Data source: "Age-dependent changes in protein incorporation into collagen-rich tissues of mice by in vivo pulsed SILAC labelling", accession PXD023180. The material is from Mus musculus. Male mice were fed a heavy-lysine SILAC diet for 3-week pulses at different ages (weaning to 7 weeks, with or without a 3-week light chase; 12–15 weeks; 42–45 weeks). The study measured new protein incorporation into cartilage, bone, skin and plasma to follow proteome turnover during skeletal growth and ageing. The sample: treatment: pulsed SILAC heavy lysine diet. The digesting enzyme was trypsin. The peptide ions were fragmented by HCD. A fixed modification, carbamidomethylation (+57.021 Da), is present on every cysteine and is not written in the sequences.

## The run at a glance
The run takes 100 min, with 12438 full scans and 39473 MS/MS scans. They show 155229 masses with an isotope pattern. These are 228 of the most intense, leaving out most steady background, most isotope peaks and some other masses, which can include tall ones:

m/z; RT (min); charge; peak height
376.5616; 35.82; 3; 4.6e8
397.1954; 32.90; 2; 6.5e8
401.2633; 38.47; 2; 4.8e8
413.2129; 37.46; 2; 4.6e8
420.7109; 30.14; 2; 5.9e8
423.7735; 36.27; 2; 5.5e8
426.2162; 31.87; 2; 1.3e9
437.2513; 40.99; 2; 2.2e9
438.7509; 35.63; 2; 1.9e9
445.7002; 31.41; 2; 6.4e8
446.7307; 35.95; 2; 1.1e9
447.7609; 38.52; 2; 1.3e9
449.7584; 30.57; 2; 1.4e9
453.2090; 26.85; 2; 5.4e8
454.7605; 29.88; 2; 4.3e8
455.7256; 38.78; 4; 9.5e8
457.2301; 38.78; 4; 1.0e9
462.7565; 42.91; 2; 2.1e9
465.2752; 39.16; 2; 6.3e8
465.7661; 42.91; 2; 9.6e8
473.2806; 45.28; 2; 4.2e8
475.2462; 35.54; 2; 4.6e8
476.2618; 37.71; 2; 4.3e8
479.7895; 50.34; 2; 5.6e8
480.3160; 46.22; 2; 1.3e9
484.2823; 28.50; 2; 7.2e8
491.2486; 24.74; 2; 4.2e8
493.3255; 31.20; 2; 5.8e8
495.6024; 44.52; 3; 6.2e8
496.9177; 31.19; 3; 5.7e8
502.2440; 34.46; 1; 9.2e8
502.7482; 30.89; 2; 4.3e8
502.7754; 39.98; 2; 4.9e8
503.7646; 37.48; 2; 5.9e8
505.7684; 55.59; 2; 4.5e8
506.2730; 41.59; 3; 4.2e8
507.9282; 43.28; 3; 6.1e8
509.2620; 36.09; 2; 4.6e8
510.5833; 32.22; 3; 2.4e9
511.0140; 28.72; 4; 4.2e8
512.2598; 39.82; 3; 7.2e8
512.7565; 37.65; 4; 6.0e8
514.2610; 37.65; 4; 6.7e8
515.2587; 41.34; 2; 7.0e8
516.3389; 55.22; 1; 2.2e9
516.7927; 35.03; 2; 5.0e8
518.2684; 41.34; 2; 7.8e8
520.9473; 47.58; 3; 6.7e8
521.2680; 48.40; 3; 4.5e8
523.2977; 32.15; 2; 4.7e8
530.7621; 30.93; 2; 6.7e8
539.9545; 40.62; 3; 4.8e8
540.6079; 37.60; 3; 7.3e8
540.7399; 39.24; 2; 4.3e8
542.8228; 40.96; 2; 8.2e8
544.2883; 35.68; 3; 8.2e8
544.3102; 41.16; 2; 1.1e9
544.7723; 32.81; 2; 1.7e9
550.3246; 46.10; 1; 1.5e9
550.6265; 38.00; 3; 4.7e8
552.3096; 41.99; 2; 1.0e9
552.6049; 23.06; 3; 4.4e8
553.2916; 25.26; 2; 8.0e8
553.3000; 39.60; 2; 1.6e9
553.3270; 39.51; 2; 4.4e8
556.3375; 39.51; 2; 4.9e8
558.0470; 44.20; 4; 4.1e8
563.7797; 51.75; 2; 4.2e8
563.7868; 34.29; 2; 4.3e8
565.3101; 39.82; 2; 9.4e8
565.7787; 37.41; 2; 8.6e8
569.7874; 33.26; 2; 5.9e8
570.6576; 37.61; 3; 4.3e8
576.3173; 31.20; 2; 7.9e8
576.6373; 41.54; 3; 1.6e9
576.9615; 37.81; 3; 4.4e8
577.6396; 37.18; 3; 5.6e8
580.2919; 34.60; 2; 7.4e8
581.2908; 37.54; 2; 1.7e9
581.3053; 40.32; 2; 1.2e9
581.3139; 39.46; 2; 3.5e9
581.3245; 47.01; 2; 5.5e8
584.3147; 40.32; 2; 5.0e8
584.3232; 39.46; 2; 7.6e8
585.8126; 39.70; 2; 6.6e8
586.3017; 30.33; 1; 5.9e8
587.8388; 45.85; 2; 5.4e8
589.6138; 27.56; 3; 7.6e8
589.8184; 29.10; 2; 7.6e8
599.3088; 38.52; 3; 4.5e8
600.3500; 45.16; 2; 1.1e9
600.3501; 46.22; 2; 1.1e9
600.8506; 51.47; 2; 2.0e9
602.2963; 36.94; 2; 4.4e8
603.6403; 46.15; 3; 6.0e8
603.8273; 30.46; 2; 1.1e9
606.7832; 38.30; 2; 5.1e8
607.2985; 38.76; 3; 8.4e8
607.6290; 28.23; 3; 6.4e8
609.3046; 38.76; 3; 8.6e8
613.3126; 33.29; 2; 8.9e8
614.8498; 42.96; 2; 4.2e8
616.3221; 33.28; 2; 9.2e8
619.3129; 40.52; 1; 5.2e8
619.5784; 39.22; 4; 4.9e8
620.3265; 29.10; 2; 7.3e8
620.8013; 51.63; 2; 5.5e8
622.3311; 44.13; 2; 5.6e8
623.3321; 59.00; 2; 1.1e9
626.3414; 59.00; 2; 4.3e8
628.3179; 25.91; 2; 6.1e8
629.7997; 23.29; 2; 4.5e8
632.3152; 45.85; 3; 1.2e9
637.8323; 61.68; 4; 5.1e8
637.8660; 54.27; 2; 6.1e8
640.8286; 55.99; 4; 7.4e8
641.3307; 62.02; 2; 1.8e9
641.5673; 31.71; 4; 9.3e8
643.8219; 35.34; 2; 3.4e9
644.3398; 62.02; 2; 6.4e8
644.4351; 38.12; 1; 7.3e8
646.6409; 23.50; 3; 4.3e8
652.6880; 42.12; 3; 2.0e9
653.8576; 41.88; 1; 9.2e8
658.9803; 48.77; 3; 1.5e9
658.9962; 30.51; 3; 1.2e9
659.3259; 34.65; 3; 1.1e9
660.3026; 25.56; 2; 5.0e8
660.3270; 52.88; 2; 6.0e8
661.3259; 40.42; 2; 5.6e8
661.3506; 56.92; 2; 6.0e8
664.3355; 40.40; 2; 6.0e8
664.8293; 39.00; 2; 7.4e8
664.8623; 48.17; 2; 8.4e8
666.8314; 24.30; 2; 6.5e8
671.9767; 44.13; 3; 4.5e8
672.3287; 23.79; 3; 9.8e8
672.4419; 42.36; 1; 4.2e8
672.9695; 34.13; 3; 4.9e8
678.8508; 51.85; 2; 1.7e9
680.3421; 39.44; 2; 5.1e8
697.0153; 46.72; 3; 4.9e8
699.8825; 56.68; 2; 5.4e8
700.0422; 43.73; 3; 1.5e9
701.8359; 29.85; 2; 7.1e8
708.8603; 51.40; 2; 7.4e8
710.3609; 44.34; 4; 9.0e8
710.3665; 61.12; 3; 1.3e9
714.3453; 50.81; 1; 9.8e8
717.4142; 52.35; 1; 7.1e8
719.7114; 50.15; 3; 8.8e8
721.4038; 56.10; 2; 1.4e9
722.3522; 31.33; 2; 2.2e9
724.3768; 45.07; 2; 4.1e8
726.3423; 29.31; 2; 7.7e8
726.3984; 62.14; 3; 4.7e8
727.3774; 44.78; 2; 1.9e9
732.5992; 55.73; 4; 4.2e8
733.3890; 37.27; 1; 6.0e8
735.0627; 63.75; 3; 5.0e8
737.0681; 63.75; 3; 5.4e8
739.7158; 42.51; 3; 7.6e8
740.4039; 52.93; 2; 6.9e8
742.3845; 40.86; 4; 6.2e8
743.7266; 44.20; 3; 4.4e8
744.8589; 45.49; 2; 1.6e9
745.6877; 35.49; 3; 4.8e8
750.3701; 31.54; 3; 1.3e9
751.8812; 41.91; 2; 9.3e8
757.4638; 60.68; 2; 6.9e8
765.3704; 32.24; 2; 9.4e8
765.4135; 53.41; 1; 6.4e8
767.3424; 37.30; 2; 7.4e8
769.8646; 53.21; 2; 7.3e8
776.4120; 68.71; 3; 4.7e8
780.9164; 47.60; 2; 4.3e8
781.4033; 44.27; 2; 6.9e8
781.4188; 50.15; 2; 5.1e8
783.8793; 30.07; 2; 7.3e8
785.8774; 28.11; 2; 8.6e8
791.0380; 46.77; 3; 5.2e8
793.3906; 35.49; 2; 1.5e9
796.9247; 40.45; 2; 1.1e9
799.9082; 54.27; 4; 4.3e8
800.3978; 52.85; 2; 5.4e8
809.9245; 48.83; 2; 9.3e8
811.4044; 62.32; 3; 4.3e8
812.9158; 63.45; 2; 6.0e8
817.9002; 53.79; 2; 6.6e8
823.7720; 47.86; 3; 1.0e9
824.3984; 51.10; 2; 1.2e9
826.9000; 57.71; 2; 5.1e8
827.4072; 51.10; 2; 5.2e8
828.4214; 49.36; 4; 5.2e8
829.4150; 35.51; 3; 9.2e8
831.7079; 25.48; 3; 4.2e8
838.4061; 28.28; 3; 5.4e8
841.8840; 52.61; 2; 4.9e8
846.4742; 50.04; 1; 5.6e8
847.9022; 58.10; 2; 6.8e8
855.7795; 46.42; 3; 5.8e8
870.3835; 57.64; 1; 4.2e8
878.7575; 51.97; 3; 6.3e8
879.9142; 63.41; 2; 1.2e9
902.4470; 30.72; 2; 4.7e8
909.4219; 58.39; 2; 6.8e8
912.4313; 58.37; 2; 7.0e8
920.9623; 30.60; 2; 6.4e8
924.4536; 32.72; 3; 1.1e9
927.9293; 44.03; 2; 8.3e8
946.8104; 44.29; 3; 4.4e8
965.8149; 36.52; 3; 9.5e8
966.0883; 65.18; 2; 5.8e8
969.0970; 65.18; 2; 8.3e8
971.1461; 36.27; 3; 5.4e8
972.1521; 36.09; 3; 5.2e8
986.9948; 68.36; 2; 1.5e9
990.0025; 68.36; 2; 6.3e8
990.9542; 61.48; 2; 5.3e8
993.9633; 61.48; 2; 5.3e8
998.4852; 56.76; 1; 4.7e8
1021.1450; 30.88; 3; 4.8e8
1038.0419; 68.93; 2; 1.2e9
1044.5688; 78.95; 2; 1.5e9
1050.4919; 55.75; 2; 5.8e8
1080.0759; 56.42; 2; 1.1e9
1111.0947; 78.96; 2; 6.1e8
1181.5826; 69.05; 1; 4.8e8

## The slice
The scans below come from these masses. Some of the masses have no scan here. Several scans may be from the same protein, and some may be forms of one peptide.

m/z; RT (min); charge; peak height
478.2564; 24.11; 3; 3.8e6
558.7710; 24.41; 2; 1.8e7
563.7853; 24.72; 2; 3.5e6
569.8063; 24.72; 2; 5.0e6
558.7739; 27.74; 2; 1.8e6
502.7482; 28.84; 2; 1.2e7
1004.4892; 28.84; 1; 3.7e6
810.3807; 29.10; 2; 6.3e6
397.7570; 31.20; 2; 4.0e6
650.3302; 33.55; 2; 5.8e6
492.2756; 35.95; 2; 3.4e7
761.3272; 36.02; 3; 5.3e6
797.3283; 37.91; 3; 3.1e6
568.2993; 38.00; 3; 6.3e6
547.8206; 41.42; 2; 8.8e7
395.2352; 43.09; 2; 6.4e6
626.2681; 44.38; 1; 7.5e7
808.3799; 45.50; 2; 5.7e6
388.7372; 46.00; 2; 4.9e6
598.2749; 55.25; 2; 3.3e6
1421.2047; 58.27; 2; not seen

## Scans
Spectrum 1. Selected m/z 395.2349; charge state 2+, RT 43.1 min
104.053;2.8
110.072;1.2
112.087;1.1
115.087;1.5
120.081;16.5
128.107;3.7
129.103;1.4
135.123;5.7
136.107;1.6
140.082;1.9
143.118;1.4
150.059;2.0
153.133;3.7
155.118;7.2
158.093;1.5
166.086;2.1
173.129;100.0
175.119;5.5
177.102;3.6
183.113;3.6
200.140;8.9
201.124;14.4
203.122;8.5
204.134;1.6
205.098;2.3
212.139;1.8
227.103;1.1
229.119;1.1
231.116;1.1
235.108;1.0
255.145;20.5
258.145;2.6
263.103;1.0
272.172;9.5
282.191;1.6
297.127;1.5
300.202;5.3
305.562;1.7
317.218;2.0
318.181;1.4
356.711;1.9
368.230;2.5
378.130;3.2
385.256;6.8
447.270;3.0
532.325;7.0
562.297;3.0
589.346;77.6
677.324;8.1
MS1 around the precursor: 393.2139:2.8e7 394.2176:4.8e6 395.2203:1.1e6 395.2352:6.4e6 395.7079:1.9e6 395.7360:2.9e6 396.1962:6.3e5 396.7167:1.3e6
Call: SLGFLPR [secure]
Fragment ions:
112.087 Imm-R-NH3
120.081 Imm-F
158.093 y(1)-NH3
173.129 a(2)
175.119 y(1)
177.102 int(GF-CO)
183.113 b(2)-H2O
201.124 b(2)
205.098 int(GF)
255.145 y(2)-NH3
258.145 b(3)
272.172 y(2)
318.181 int(LGF)
368.230 y(3)-NH3
385.256 y(3)
532.325 y(4)
589.346 y(5)

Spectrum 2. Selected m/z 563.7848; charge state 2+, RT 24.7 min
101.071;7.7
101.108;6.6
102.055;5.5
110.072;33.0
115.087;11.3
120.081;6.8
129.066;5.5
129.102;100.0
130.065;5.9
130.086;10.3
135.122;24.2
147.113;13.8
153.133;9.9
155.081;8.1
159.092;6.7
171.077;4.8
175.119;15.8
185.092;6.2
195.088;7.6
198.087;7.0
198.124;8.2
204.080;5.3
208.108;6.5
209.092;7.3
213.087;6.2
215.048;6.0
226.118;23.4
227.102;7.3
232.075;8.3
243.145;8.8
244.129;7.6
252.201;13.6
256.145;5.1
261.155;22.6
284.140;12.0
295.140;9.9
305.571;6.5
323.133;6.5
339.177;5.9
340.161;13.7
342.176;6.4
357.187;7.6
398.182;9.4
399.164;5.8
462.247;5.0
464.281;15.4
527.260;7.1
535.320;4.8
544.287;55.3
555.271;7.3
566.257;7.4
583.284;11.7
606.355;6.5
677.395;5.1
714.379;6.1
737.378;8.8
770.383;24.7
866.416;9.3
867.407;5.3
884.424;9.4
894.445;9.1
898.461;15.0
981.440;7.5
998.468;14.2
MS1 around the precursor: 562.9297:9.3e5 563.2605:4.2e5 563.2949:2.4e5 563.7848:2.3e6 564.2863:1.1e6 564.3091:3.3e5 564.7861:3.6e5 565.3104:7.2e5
Call: KNNPEPWNK [secure]
Fragment ions:
101.108 a(1)
102.055 Imm-E
129.102 y(1)-H2O
130.086 y(1)-NH3
147.113 y(1)
159.092 Imm-W
226.118 b(2)-NH3
243.145 b(2)
244.129 y(2)-NH3
261.155 y(2)
339.177 b(3)-H2O
340.161 b(3)-NH3
357.187 b(3)
398.182 int(PWN)
527.260 y(4)-NH3
544.287 y(4)
555.271 precursor-NH3 2+
566.257 b(5)-NH3
583.284 b(5)
770.383 y(6)
866.416 b(7)
867.407 y(7)-NH3
884.424 y(7)
981.440 y(8)-NH3
998.468 y(8)

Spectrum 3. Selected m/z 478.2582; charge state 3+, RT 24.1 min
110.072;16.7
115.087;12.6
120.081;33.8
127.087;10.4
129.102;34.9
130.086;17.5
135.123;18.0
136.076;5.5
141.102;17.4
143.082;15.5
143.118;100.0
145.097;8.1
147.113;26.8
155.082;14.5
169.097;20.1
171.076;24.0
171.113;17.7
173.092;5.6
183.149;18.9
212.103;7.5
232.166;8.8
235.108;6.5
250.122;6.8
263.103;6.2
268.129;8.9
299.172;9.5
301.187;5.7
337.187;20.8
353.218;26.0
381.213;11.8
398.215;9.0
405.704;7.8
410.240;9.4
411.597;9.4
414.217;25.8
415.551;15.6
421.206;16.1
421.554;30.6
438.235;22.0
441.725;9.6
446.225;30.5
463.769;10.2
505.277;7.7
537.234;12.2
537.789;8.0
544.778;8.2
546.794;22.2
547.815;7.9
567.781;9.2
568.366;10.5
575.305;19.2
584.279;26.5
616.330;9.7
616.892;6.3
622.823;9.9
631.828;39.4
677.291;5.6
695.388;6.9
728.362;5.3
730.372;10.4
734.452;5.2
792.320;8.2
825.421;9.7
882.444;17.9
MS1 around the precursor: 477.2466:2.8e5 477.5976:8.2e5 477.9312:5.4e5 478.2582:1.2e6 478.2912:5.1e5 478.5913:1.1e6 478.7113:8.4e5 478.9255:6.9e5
Call: GLP[Oxidation]GPIGP[Oxidation]KGEGGHK [favoured]
Fragment ions:
110.072 Imm-H
129.102 y(1)-H2O
130.086 y(1)-NH3
143.118 a(2)
147.113 y(1)
171.113 b(2)
268.129 int(P[Oxidation]GP)
299.172 int(GP[Oxidation]K)
381.213 int(LP[Oxidation]GP)
398.215 y(4)
410.240 a(5)
421.554 y(13) 3+
438.235 b(5)
441.725 y(9) 2+
546.794 b(12) 2+
575.305 b(13) 2+
584.279 y(6)
622.823 y(13)-H2O 2+
631.828 y(13) 2+
825.421 y(8)
882.444 y(9)

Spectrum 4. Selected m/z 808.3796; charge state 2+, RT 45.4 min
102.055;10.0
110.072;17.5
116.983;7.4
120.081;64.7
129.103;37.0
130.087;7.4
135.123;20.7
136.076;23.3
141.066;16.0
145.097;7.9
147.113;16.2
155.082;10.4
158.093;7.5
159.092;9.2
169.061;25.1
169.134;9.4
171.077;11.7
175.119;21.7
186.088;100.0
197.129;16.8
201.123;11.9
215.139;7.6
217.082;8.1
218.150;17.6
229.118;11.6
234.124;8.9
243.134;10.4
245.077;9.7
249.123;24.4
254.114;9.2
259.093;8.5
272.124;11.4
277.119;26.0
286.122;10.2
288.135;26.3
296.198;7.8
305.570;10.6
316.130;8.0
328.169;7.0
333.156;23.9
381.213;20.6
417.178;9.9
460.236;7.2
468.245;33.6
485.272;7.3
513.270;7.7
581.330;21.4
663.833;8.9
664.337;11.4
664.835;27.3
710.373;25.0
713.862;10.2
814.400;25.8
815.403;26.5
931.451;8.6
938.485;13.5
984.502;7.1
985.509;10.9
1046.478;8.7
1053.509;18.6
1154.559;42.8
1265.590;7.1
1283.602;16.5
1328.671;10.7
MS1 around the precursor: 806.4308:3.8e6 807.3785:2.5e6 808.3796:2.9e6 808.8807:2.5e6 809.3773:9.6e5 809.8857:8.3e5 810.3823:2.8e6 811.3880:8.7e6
Call: unknown

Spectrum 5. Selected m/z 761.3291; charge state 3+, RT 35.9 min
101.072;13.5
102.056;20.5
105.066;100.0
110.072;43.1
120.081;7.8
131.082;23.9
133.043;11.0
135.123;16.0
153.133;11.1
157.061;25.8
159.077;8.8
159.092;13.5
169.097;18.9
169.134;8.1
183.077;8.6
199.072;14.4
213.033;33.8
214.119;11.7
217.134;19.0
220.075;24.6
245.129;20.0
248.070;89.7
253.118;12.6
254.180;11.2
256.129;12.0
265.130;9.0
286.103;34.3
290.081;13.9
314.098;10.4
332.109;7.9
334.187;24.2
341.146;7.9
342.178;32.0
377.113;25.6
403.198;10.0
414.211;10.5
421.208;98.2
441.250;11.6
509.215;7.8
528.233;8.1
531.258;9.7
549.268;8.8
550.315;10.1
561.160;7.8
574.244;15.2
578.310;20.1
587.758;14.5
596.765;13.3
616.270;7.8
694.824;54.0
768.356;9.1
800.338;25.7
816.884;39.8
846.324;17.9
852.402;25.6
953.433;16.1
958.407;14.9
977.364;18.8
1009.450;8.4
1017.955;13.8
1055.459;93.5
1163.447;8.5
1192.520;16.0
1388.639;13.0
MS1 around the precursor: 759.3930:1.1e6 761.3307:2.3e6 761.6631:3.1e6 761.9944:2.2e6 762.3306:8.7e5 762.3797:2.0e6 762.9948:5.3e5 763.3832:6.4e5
Call: SCESDAPFPVHPGTPECCTK[Label:13C(6)] [secure]
Fragment ions:
102.056 Imm-E
110.072 Imm-H
120.081 Imm-F
131.082 int(GT-CO)
133.043 Imm-C(cam)
135.123 y(1)-H2O
153.133 y(1)
159.077 int(GT)
169.097 int(AP)
217.134 int(PF-CO)
220.075 a(2)
245.129 int(PF)
248.070 b(2)
254.180 y(2)
256.129 int(PGT)
290.081 int(CE)
314.098 int(ESD-H2O)
332.109 int(ESD)
334.187 int(PVH)
377.113 b(3)
414.211 y(3)
441.250 int(PFPV)
528.233 y(9) 2+
561.160 b(5)-H2O
574.244 y(4)
578.310 int(PFPVH)
587.758 y(10)-H2O 2+
596.765 y(10) 2+
694.824 y(12) 2+
768.356 y(13) 2+
800.338 y(6)
816.884 y(14) 2+
852.402 y(15) 2+
953.433 y(17) 2+
958.407 y(8)
1017.955 y(18) 2+
1055.459 y(9)
1192.520 y(10)
1388.639 y(12)

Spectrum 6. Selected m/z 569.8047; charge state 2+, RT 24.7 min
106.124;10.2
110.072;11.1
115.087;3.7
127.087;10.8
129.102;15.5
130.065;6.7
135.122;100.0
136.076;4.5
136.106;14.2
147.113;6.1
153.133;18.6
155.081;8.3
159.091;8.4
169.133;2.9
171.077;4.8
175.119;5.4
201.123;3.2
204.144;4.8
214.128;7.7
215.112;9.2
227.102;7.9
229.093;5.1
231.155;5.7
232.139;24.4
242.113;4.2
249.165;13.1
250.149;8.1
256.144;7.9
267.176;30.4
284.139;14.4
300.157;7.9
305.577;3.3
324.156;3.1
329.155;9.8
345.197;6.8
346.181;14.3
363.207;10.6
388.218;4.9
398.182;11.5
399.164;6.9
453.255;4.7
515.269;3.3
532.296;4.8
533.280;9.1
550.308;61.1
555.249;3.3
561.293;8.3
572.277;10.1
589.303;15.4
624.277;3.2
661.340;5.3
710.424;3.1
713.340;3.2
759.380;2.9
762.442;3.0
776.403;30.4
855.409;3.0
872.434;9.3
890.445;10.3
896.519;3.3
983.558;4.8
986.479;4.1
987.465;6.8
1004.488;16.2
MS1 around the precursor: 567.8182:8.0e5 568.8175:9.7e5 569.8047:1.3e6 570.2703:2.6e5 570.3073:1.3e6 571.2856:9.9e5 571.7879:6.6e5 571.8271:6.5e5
Call: K[Label:13C(6)]NNPEPWNK[Label:13C(6)] [secure]
Fragment ions:
135.122 y(1)-H2O
136.106 y(1)-NH3
153.133 y(1)
159.091 Imm-W
227.102 int(PE)
229.093 int(NN)
231.155 b(2)-H2O
232.139 b(2)-NH3
249.165 b(2)
250.149 y(2)-NH3
256.144 int(PW-CO)
267.176 y(2)
284.139 int(PW)
324.156 int(PEP)
345.197 b(3)-H2O
346.181 b(3)-NH3
363.207 b(3)
398.182 int(PWN)
453.255 y(3)
532.296 y(4)-H2O
533.280 y(4)-NH3
550.308 y(4)
561.293 precursor-NH3 2+
572.277 b(5)-NH3
589.303 b(5)
624.277 int(PEPWN)
661.340 y(5)-H2O
759.380 y(6)-NH3
776.403 y(6)
855.409 b(7)-NH3
872.434 b(7)
890.445 y(7)
986.479 b(8)
987.465 y(8)-NH3
1004.488 y(8)

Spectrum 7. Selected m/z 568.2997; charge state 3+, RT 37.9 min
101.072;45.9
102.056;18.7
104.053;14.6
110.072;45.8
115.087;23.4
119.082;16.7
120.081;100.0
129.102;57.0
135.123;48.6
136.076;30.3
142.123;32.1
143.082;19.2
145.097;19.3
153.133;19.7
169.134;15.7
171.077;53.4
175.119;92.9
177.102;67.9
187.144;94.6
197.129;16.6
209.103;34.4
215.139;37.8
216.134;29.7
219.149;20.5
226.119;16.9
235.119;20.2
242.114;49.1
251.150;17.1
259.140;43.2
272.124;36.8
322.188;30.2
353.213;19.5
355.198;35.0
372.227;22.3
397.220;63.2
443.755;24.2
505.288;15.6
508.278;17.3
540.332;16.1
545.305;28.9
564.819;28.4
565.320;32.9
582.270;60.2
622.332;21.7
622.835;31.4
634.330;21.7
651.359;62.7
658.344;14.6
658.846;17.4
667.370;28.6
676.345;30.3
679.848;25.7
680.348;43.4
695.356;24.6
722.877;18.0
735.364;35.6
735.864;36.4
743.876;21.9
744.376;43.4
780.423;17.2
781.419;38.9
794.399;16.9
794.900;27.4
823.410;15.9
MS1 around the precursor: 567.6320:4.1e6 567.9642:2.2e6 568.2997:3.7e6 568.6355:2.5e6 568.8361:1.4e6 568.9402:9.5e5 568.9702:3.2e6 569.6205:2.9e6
Call: AHLMEIQVNGGTVAEK[Label:13C(6)] [secure]
Fragment ions:
101.072 Imm-Q
102.056 Imm-E
104.053 Imm-M
110.072 Imm-H
135.123 y(1)-H2O
153.133 y(1)
209.103 b(2)
322.188 b(3)
353.213 y(3)
582.270 b(5)
667.370 y(7)
695.356 b(6)
781.419 y(8)
823.410 b(7)

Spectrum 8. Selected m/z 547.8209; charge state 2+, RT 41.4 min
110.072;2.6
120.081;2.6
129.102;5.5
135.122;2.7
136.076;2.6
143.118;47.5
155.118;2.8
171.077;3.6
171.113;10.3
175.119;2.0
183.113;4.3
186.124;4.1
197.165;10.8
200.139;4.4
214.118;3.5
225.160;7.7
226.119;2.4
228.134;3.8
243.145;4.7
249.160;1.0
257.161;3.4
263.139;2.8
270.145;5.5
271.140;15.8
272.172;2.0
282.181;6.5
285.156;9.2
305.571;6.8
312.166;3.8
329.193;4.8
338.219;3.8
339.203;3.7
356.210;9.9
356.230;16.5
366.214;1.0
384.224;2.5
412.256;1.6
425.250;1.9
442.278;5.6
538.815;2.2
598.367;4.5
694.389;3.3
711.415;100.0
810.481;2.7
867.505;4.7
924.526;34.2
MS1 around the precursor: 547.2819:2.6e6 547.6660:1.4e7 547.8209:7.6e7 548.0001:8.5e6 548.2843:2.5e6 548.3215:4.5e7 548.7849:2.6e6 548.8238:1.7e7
Call: GIGGVP[Oxidation]GVLGPR [probable]
Fragment ions:
143.118 a(2)
171.077 int(P[Oxidation]G)
171.113 b(2)
175.119 y(1)
200.139 a(3)
214.118 int(GGV)
228.134 b(3)
257.161 a(4)
270.145 int(GVP[Oxidation])
272.172 y(2)
285.156 b(4)
312.166 y(3)-NH3
329.193 y(3)
356.210 y(7) 2+
356.230 a(5)
366.214 b(5)-H2O
384.224 b(5)
425.250 y(4)-NH3
442.278 y(4)
538.815 precursor-H2O 2+
598.367 y(6)
694.389 y(7)-NH3
711.415 y(7)
810.481 y(8)
867.505 y(9)
924.526 y(10)

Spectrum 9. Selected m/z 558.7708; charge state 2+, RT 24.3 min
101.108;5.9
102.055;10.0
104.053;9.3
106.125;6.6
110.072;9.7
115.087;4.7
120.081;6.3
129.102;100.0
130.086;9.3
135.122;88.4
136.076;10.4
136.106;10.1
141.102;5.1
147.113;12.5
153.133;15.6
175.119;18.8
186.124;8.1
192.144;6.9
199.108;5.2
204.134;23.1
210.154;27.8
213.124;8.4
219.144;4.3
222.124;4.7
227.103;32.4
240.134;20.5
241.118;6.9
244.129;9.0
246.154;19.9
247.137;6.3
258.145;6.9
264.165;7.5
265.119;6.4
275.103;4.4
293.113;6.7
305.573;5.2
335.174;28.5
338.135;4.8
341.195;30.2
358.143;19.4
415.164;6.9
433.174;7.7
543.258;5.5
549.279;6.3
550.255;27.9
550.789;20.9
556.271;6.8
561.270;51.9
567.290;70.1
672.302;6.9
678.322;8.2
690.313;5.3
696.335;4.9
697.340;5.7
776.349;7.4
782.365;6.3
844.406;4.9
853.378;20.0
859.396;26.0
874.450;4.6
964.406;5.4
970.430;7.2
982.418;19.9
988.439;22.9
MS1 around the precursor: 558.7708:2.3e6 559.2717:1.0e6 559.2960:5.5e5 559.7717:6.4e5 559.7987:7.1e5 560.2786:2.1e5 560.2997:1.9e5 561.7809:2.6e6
Call: KEVVM[Oxidation]DDHK [uncertain]; K[Label:13C(6)]EVSM[Oxidation]DDHK[Label:13C(6)] [outside chance]
The fragments do not clearly separate these candidates.
Fragment ions (first sequence):
101.108 a(1)
102.055 Imm-E
104.053 Imm-M
110.072 Imm-H
129.102 y(1)-H2O
130.086 y(1)-NH3
147.113 y(1)
240.134 b(2)-H2O
241.118 b(2)-NH3
258.145 b(2)
550.255 precursor-NH3 2+
696.335 y(6)-CH4SO
859.396 y(7)
970.430 b(8)
988.439 y(8)

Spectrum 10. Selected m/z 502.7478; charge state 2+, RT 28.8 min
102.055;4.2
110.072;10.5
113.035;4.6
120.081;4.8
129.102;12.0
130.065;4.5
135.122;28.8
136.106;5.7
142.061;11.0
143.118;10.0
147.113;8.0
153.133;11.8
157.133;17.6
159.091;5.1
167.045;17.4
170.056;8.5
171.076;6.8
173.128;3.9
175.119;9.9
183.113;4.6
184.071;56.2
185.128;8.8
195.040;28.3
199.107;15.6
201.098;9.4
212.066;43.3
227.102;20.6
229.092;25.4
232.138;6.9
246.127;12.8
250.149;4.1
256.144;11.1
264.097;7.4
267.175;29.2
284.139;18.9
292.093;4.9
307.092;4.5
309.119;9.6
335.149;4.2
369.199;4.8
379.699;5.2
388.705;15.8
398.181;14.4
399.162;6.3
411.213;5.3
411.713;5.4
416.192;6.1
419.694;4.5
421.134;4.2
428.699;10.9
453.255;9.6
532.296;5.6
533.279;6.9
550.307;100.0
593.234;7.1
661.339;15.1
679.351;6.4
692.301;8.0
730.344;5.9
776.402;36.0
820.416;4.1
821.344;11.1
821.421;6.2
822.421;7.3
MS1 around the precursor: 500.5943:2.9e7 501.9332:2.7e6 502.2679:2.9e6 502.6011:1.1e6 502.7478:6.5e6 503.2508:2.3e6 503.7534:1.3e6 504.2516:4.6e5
Against scan 6, the neutral mass is about 134.11 Da lighter. Shared peaks include that scan's y(1), y(2), y(3), y(4) and y(6). Moved by the same mass: that scan's b(3) to 229.092 (b(2) here).
Call: NNPEPWNK[Label:13C(6)] [secure]
Fragment ions:
102.055 Imm-E
135.122 y(1)-H2O
136.106 y(1)-NH3
153.133 y(1)
159.091 Imm-W
199.107 int(PE-CO)
201.098 a(2)
212.066 b(2)-NH3
227.102 int(PE)
229.092 b(2)
250.149 y(2)-NH3
256.144 int(PW-CO)
267.175 y(2)
284.139 int(PW)
309.119 b(3)-NH3
379.699 y(6)-H2O 2+
388.705 y(6) 2+
398.181 int(PWN)
453.255 y(3)
532.296 y(4)-H2O
533.279 y(4)-NH3
550.307 y(4)
661.339 y(5)-H2O
679.351 y(5)
776.402 y(6)

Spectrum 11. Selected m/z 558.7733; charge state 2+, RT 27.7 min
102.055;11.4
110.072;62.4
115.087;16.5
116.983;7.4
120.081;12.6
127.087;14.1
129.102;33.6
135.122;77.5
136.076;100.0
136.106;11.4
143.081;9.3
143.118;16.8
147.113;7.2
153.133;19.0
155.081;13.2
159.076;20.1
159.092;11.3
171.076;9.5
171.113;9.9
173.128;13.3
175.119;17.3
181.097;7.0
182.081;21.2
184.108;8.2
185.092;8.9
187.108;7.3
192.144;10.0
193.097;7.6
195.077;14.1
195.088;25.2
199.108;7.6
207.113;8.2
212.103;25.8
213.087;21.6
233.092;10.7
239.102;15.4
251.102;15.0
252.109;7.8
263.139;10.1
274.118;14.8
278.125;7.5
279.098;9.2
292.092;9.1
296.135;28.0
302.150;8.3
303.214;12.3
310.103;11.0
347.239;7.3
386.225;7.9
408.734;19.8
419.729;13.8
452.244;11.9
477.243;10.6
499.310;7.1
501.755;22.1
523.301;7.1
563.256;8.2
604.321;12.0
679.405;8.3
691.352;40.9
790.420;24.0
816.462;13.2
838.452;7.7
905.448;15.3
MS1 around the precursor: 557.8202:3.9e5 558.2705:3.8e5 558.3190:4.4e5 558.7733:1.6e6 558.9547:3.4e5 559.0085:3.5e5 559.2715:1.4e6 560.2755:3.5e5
Call: NPDVSWDRK [secure]
Fragment ions:
129.102 y(1)-H2O
147.113 y(1)
159.092 Imm-W
184.108 a(2)
195.077 b(2)-NH3
212.103 b(2)
303.214 y(2)
310.103 b(3)-NH3
501.755 y(8) 2+
604.321 y(4)
691.352 y(5)
790.420 y(6)
905.448 y(7)

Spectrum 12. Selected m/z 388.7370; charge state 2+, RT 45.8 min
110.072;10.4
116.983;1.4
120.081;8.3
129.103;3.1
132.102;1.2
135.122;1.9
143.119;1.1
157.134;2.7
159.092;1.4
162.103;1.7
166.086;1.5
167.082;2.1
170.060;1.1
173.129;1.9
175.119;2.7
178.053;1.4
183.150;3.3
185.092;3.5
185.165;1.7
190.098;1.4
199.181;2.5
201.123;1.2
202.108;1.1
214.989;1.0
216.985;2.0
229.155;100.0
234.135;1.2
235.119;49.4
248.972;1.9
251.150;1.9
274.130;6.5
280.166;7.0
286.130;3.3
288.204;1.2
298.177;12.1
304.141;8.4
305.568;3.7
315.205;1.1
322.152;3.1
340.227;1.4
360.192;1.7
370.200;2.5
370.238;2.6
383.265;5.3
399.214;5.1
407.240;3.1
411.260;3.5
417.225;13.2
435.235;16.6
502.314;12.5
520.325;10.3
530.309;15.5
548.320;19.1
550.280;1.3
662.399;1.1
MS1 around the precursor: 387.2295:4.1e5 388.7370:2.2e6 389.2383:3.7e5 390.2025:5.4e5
Call: HPSLIPL [probable]
Fragment ions:
110.072 Imm-H
132.102 y(1)
167.082 int(PS-H2O)
173.129 int(SL-CO)
185.092 int(PS)
201.123 int(SL)
229.155 y(2)
235.119 b(2)
280.166 int(PSL-H2O)
298.177 int(PSL)
304.141 b(3)-H2O
322.152 b(3)
407.240 a(4)
411.260 int(PSLI)
417.225 b(4)-H2O
435.235 b(4)
520.325 a(5)
530.309 b(5)-H2O
548.320 b(5)

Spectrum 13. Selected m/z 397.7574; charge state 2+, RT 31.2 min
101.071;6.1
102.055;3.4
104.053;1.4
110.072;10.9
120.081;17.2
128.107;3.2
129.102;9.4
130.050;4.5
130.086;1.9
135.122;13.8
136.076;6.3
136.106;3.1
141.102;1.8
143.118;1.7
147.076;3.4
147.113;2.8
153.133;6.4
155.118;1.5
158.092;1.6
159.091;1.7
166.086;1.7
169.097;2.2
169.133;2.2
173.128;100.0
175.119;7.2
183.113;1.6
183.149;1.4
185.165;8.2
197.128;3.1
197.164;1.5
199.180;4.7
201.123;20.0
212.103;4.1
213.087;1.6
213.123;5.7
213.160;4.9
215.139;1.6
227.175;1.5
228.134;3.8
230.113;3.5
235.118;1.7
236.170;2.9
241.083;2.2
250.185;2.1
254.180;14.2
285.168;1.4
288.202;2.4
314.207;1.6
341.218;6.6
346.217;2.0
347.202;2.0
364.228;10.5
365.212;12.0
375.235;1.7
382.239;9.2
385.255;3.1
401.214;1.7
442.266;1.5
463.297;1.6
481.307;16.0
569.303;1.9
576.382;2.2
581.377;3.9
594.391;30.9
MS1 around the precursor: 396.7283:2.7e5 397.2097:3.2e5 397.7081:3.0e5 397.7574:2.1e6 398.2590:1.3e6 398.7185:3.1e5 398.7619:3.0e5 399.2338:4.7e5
Call: SLLVQTK[Label:13C(6)] [secure]
Fragment ions:
101.071 Imm-Q
135.122 y(1)-H2O
136.106 y(1)-NH3
153.133 y(1)
173.128 a(2)
183.113 b(2)-H2O
185.165 int(LV-CO)
199.180 int(LL-CO)
201.123 b(2)
212.103 int(QT-H2O)
213.160 int(LV)
227.175 int(LL)
228.134 int(VQ)
230.113 int(QT)
236.170 y(2)-H2O
254.180 y(2)
314.207 b(3)
341.218 int(LVQ)
364.228 y(3)-H2O
365.212 y(3)-NH3
382.239 y(3)
442.266 int(LVQT)
463.297 y(4)-H2O
481.307 y(4)
576.382 y(5)-H2O
594.391 y(5)

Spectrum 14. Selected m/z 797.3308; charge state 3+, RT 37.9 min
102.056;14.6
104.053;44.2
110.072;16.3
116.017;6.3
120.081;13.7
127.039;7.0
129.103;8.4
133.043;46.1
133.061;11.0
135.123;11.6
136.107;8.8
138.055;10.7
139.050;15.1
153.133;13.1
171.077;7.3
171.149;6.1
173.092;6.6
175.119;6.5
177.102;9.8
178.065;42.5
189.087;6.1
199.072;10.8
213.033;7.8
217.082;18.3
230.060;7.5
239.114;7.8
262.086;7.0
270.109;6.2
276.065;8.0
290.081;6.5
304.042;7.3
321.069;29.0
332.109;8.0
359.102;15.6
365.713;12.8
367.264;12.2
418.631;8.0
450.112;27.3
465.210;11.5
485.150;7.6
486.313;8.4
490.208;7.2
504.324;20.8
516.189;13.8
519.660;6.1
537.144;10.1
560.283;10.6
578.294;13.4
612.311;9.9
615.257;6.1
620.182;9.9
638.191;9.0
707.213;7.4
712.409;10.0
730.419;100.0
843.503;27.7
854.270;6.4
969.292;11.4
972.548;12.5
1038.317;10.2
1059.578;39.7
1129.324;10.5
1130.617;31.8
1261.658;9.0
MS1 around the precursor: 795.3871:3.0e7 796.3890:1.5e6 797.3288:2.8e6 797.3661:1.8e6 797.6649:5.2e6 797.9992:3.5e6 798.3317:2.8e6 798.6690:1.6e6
Call: CCESTSEDCMASELPEHTIK[Label:13C(6)] [secure]
Fragment ions:
102.056 Imm-E
104.053 Imm-M
110.072 Imm-H
133.043 a(1)
135.123 y(1)-H2O
136.107 y(1)-NH3
153.133 y(1)
171.077 int(ST-H2O)
189.087 int(ST)
199.072 int(ES-H2O)
217.082 int(ES)
239.114 int(HT)
262.086 int(CE-CO)
276.065 int(DC)
290.081 int(CE)
321.069 b(2)
332.109 int(SED)
365.713 y(6) 2+
367.264 y(3)
450.112 b(3)
465.210 int(PEHT)
486.313 y(4)-H2O
504.324 y(4)
537.144 b(4)
578.294 int(PEHTI)
620.182 b(5)-H2O
638.191 b(5)
707.213 b(6)-H2O
712.409 y(6)-H2O
730.419 y(6)
843.503 y(7)
854.270 b(7)
969.292 b(8)
972.548 y(8)
1059.578 y(9)
1129.324 b(9)
1130.617 y(10)
1261.658 y(11)

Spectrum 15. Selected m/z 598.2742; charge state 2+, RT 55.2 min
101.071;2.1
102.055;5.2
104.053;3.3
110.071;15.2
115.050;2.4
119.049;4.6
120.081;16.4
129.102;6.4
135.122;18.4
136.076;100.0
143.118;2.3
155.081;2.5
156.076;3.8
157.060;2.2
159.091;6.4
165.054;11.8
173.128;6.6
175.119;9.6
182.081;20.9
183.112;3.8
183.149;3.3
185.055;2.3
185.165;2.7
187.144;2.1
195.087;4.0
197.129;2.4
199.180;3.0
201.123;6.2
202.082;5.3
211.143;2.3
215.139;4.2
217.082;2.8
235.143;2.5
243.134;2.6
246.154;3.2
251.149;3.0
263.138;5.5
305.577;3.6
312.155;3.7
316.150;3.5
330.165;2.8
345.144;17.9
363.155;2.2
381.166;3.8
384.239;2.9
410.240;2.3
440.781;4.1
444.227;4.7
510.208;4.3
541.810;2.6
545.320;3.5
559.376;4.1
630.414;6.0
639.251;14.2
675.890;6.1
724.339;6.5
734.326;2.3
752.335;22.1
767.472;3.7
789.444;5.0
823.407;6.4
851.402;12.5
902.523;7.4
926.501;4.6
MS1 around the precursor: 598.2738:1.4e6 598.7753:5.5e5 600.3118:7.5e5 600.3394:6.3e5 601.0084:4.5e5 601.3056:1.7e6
Call: HGWEELVYY [secure]
Fragment ions:
102.055 Imm-E
110.071 Imm-H
136.076 Imm-Y
159.091 Imm-W
182.081 y(1)
195.087 b(2)
215.139 int(EL-CO)
235.143 int(VY-CO)
243.134 int(EL)
263.138 int(VY)
345.144 y(2)
363.155 b(3)-H2O
381.166 b(3)
510.208 b(4)
639.251 b(5)
724.339 a(6)
734.326 b(6)-H2O
752.335 b(6)
823.407 a(7)
851.402 b(7)

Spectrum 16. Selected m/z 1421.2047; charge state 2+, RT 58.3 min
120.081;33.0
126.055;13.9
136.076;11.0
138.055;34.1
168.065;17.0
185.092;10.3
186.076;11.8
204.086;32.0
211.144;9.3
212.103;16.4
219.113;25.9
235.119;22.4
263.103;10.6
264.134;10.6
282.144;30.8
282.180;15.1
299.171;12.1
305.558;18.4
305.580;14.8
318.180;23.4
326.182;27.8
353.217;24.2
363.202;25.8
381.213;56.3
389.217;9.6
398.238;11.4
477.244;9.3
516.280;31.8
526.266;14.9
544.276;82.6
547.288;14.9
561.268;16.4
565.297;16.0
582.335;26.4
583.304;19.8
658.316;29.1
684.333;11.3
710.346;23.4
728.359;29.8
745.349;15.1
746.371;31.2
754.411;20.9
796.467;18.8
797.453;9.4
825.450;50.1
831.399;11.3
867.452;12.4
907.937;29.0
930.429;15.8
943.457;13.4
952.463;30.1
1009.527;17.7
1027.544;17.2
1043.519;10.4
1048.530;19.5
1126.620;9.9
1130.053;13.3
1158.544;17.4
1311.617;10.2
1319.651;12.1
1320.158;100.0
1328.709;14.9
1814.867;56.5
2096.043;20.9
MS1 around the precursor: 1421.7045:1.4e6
Call: TTPPSVYPLAPGCGDTTGSSVTLGCLVK[Label:13C(6)] [probable]
Fragment ions:
136.076 Imm-Y
185.092 b(2)-H2O
282.144 b(3)-H2O
282.180 int(PLA)
381.213 int(PPSV)
544.276 int(PPSVY)
565.297 b(6)-H2O
582.335 y(5)
583.304 b(6)
728.359 b(7)-H2O
746.371 b(7)
796.467 y(7)
907.937 y(18) 2+
943.457 y(19) 2+
1009.527 b(10)-H2O
1027.544 b(10)
1048.530 y(21) 2+
1126.620 y(11)
1130.053 y(22) 2+
1320.158 y(26) 2+
1328.709 y(13)
1814.867 y(18)
2096.043 y(21)

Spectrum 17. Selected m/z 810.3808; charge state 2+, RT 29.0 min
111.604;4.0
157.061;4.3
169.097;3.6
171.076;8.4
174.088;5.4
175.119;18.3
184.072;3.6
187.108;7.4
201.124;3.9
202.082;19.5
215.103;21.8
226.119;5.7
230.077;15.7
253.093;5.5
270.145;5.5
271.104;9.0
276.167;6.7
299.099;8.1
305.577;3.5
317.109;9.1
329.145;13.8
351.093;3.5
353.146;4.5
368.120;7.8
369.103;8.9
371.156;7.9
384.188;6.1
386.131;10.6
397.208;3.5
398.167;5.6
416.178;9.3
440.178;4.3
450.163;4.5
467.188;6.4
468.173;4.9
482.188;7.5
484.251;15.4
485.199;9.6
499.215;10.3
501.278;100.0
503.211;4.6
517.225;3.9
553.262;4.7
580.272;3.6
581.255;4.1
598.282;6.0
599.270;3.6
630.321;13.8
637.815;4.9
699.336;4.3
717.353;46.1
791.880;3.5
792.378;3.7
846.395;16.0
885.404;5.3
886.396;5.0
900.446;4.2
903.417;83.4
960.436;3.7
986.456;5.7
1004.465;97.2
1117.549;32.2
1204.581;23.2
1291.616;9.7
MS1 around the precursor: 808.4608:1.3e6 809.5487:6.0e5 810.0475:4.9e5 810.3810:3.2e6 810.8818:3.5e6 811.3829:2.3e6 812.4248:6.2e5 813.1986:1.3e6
Call: VDNSSLTGESEPQTR [secure]
Fragment ions:
174.088 int(NS-CO)
175.119 y(1)
184.072 int(NS-H2O)
187.108 a(2)
201.124 int(SL)
202.082 int(NS)
215.103 b(2)
226.119 int(PQ)
230.077 int(DN)
276.167 y(2)
299.099 int(DNS-H2O)
317.109 int(DNS)
329.145 b(3)
398.167 b(4)-H2O
416.178 b(4)
484.251 y(4)-NH3
485.199 b(5)-H2O
501.278 y(4)
503.211 b(5)
598.282 b(6)-H2O
599.270 b(6)-NH3
630.321 y(5)
699.336 b(7)-H2O
846.395 y(7)
885.404 b(9)-H2O
986.456 y(9)-H2O
1004.465 y(9)
1117.549 y(10)
1204.581 y(11)
1291.616 y(12)

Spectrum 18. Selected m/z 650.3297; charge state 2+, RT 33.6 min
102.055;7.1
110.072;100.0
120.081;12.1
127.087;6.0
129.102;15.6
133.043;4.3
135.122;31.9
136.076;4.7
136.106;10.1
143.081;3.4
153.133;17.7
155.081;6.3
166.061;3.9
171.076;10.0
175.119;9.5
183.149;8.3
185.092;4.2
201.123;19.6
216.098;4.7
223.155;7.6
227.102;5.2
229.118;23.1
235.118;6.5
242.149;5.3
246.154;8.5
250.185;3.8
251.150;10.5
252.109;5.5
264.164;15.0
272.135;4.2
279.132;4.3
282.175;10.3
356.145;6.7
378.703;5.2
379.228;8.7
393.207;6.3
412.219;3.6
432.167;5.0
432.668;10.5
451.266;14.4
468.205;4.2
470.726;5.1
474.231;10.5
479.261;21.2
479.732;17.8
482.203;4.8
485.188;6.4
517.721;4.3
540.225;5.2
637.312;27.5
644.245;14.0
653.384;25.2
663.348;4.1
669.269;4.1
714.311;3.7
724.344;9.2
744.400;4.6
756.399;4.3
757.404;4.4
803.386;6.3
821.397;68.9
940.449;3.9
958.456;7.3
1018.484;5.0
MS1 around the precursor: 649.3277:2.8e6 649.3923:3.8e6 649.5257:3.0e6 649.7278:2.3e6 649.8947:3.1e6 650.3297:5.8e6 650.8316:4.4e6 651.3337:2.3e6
Call: DLLHPSPEEEK[Label:13C(6)] [secure]
Fragment ions:
102.055 Imm-E
110.072 Imm-H
135.122 y(1)-H2O
136.106 y(1)-NH3
153.133 y(1)
185.092 int(PS)
201.123 a(2)
223.155 int(LH-CO)
227.102 int(PE)
229.118 b(2)
235.118 int(HP)
251.150 int(LH)
264.164 y(2)-H2O
282.175 y(2)
356.145 int(PEE)
393.207 y(3)-H2O
451.266 a(4)
470.726 y(8)-H2O 2+
479.261 b(4)
479.732 y(8) 2+
485.188 int(PEEE)
540.225 int(PSPEE)
637.312 y(5)
663.348 b(6)
669.269 int(PSPEEE)
724.344 y(6)
803.386 y(7)-H2O
821.397 y(7)
940.449 y(8)-H2O
958.456 y(8)
1018.484 b(9)

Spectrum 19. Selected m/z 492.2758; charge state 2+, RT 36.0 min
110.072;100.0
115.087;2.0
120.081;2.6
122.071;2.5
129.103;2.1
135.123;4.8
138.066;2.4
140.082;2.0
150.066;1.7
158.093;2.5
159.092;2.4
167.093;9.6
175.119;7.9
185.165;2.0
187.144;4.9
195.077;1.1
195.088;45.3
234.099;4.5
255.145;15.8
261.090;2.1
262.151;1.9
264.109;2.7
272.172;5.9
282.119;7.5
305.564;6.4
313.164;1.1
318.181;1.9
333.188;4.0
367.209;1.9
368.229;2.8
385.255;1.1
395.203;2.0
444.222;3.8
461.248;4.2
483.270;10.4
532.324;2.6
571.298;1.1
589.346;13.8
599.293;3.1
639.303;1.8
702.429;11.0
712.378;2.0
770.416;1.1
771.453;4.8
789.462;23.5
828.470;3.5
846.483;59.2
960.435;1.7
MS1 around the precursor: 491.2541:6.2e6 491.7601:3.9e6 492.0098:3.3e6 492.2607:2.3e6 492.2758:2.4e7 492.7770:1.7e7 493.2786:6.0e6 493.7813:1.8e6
Against scan 1, this peptide measures about 194.08 Da heavier. Shared peaks include that scan's y(1), y(2), y(3), y(4) and y(5). Shifted by that mass: that scan's b(2) to 395.203 (b(4) here).
Call: HGSLGFLPR [secure]
Fragment ions:
110.072 Imm-H
120.081 Imm-F
158.093 y(1)-NH3
167.093 a(2)
175.119 y(1)
195.088 b(2)
255.145 y(2)-NH3
264.109 b(3)-H2O
272.172 y(2)
282.119 b(3)
318.181 int(LGF)
367.209 a(4)
368.229 y(3)-NH3
385.255 y(3)
395.203 b(4)
483.270 precursor-H2O 2+
532.324 y(4)
571.298 a(6)
589.346 y(5)
599.293 b(6)
702.429 y(6)
712.378 b(7)
771.453 y(7)-H2O
789.462 y(7)
828.470 y(8)-H2O
846.483 y(8)

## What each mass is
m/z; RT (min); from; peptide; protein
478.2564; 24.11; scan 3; GLP[Oxidation]GPIGP[Oxidation]KGEGGHK (uncertain); Col8a1, if the peptide is right
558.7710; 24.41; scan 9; KEVVM[Oxidation]DDHK (only a guess); -
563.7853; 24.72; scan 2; KNNPEPWNK; Ndufa4
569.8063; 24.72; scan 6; K[Label:13C(6)]NNPEPWNK[Label:13C(6)]; Ndufa4
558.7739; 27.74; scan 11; NPDVSWDRK; Ndufa4
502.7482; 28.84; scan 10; NNPEPWNK[Label:13C(6)]; Ndufa4
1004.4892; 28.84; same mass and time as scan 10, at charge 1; NNPEPWNK[Label:13C(6)]; Ndufa4
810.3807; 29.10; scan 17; VDNSSLTGESEPQTR; Atp1a1 (or a close relative)
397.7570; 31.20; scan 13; SLLVQTK[Label:13C(6)]; Rpl3
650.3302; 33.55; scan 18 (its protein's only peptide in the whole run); DLLHPSPEEEK[Label:13C(6)]; Rps27 (rests on one peptide)
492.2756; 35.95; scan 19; HGSLGFLPR; Rpl3
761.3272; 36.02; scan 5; SCESDAPFPVHPGTPECCTK[Label:13C(6)]; Gc
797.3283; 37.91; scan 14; CCESTSEDCMASELPEHTIK[Label:13C(6)]; Gc
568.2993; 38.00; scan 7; AHLMEIQVNGGTVAEK[Label:13C(6)]; Rpl3
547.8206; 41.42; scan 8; GIGGVP[Oxidation]GVLGPR; Col8a1
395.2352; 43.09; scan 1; SLGFLPR; Rpl3
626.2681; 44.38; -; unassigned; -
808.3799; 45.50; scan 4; unassigned; -
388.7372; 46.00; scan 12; HPSLIPL; Ndufa4
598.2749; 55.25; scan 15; HGWEELVYY; Nipsnap2
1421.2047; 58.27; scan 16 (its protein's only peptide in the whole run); TTPPSVYPLAPGCGDTTGSSVTLGCLVK[Label:13C(6)]; MAb 110 heavy chain (A0A0F7QZE4) (rests on one peptide)

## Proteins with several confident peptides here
- Scans 1, 7, 13 and 19: 4 peptides of Large ribosomal subunit protein uL3 (Rpl3, P27659). These scans cover residues 11-19, 178-193 and 350-356 of its 403 residues.
- Scans 2, 6, 10, 11 and 12: 4 peptides of Cytochrome c oxidase subunit NDUFA4 (Ndufa4, Q62425). These scans cover residues 12-18 and 40-56 of its 82 residues.
- Scans 5 and 14: 2 peptides of Vitamin D-binding protein (Gc, P21614). These scans cover residues 95-114 and 265-284 of its 476 residues.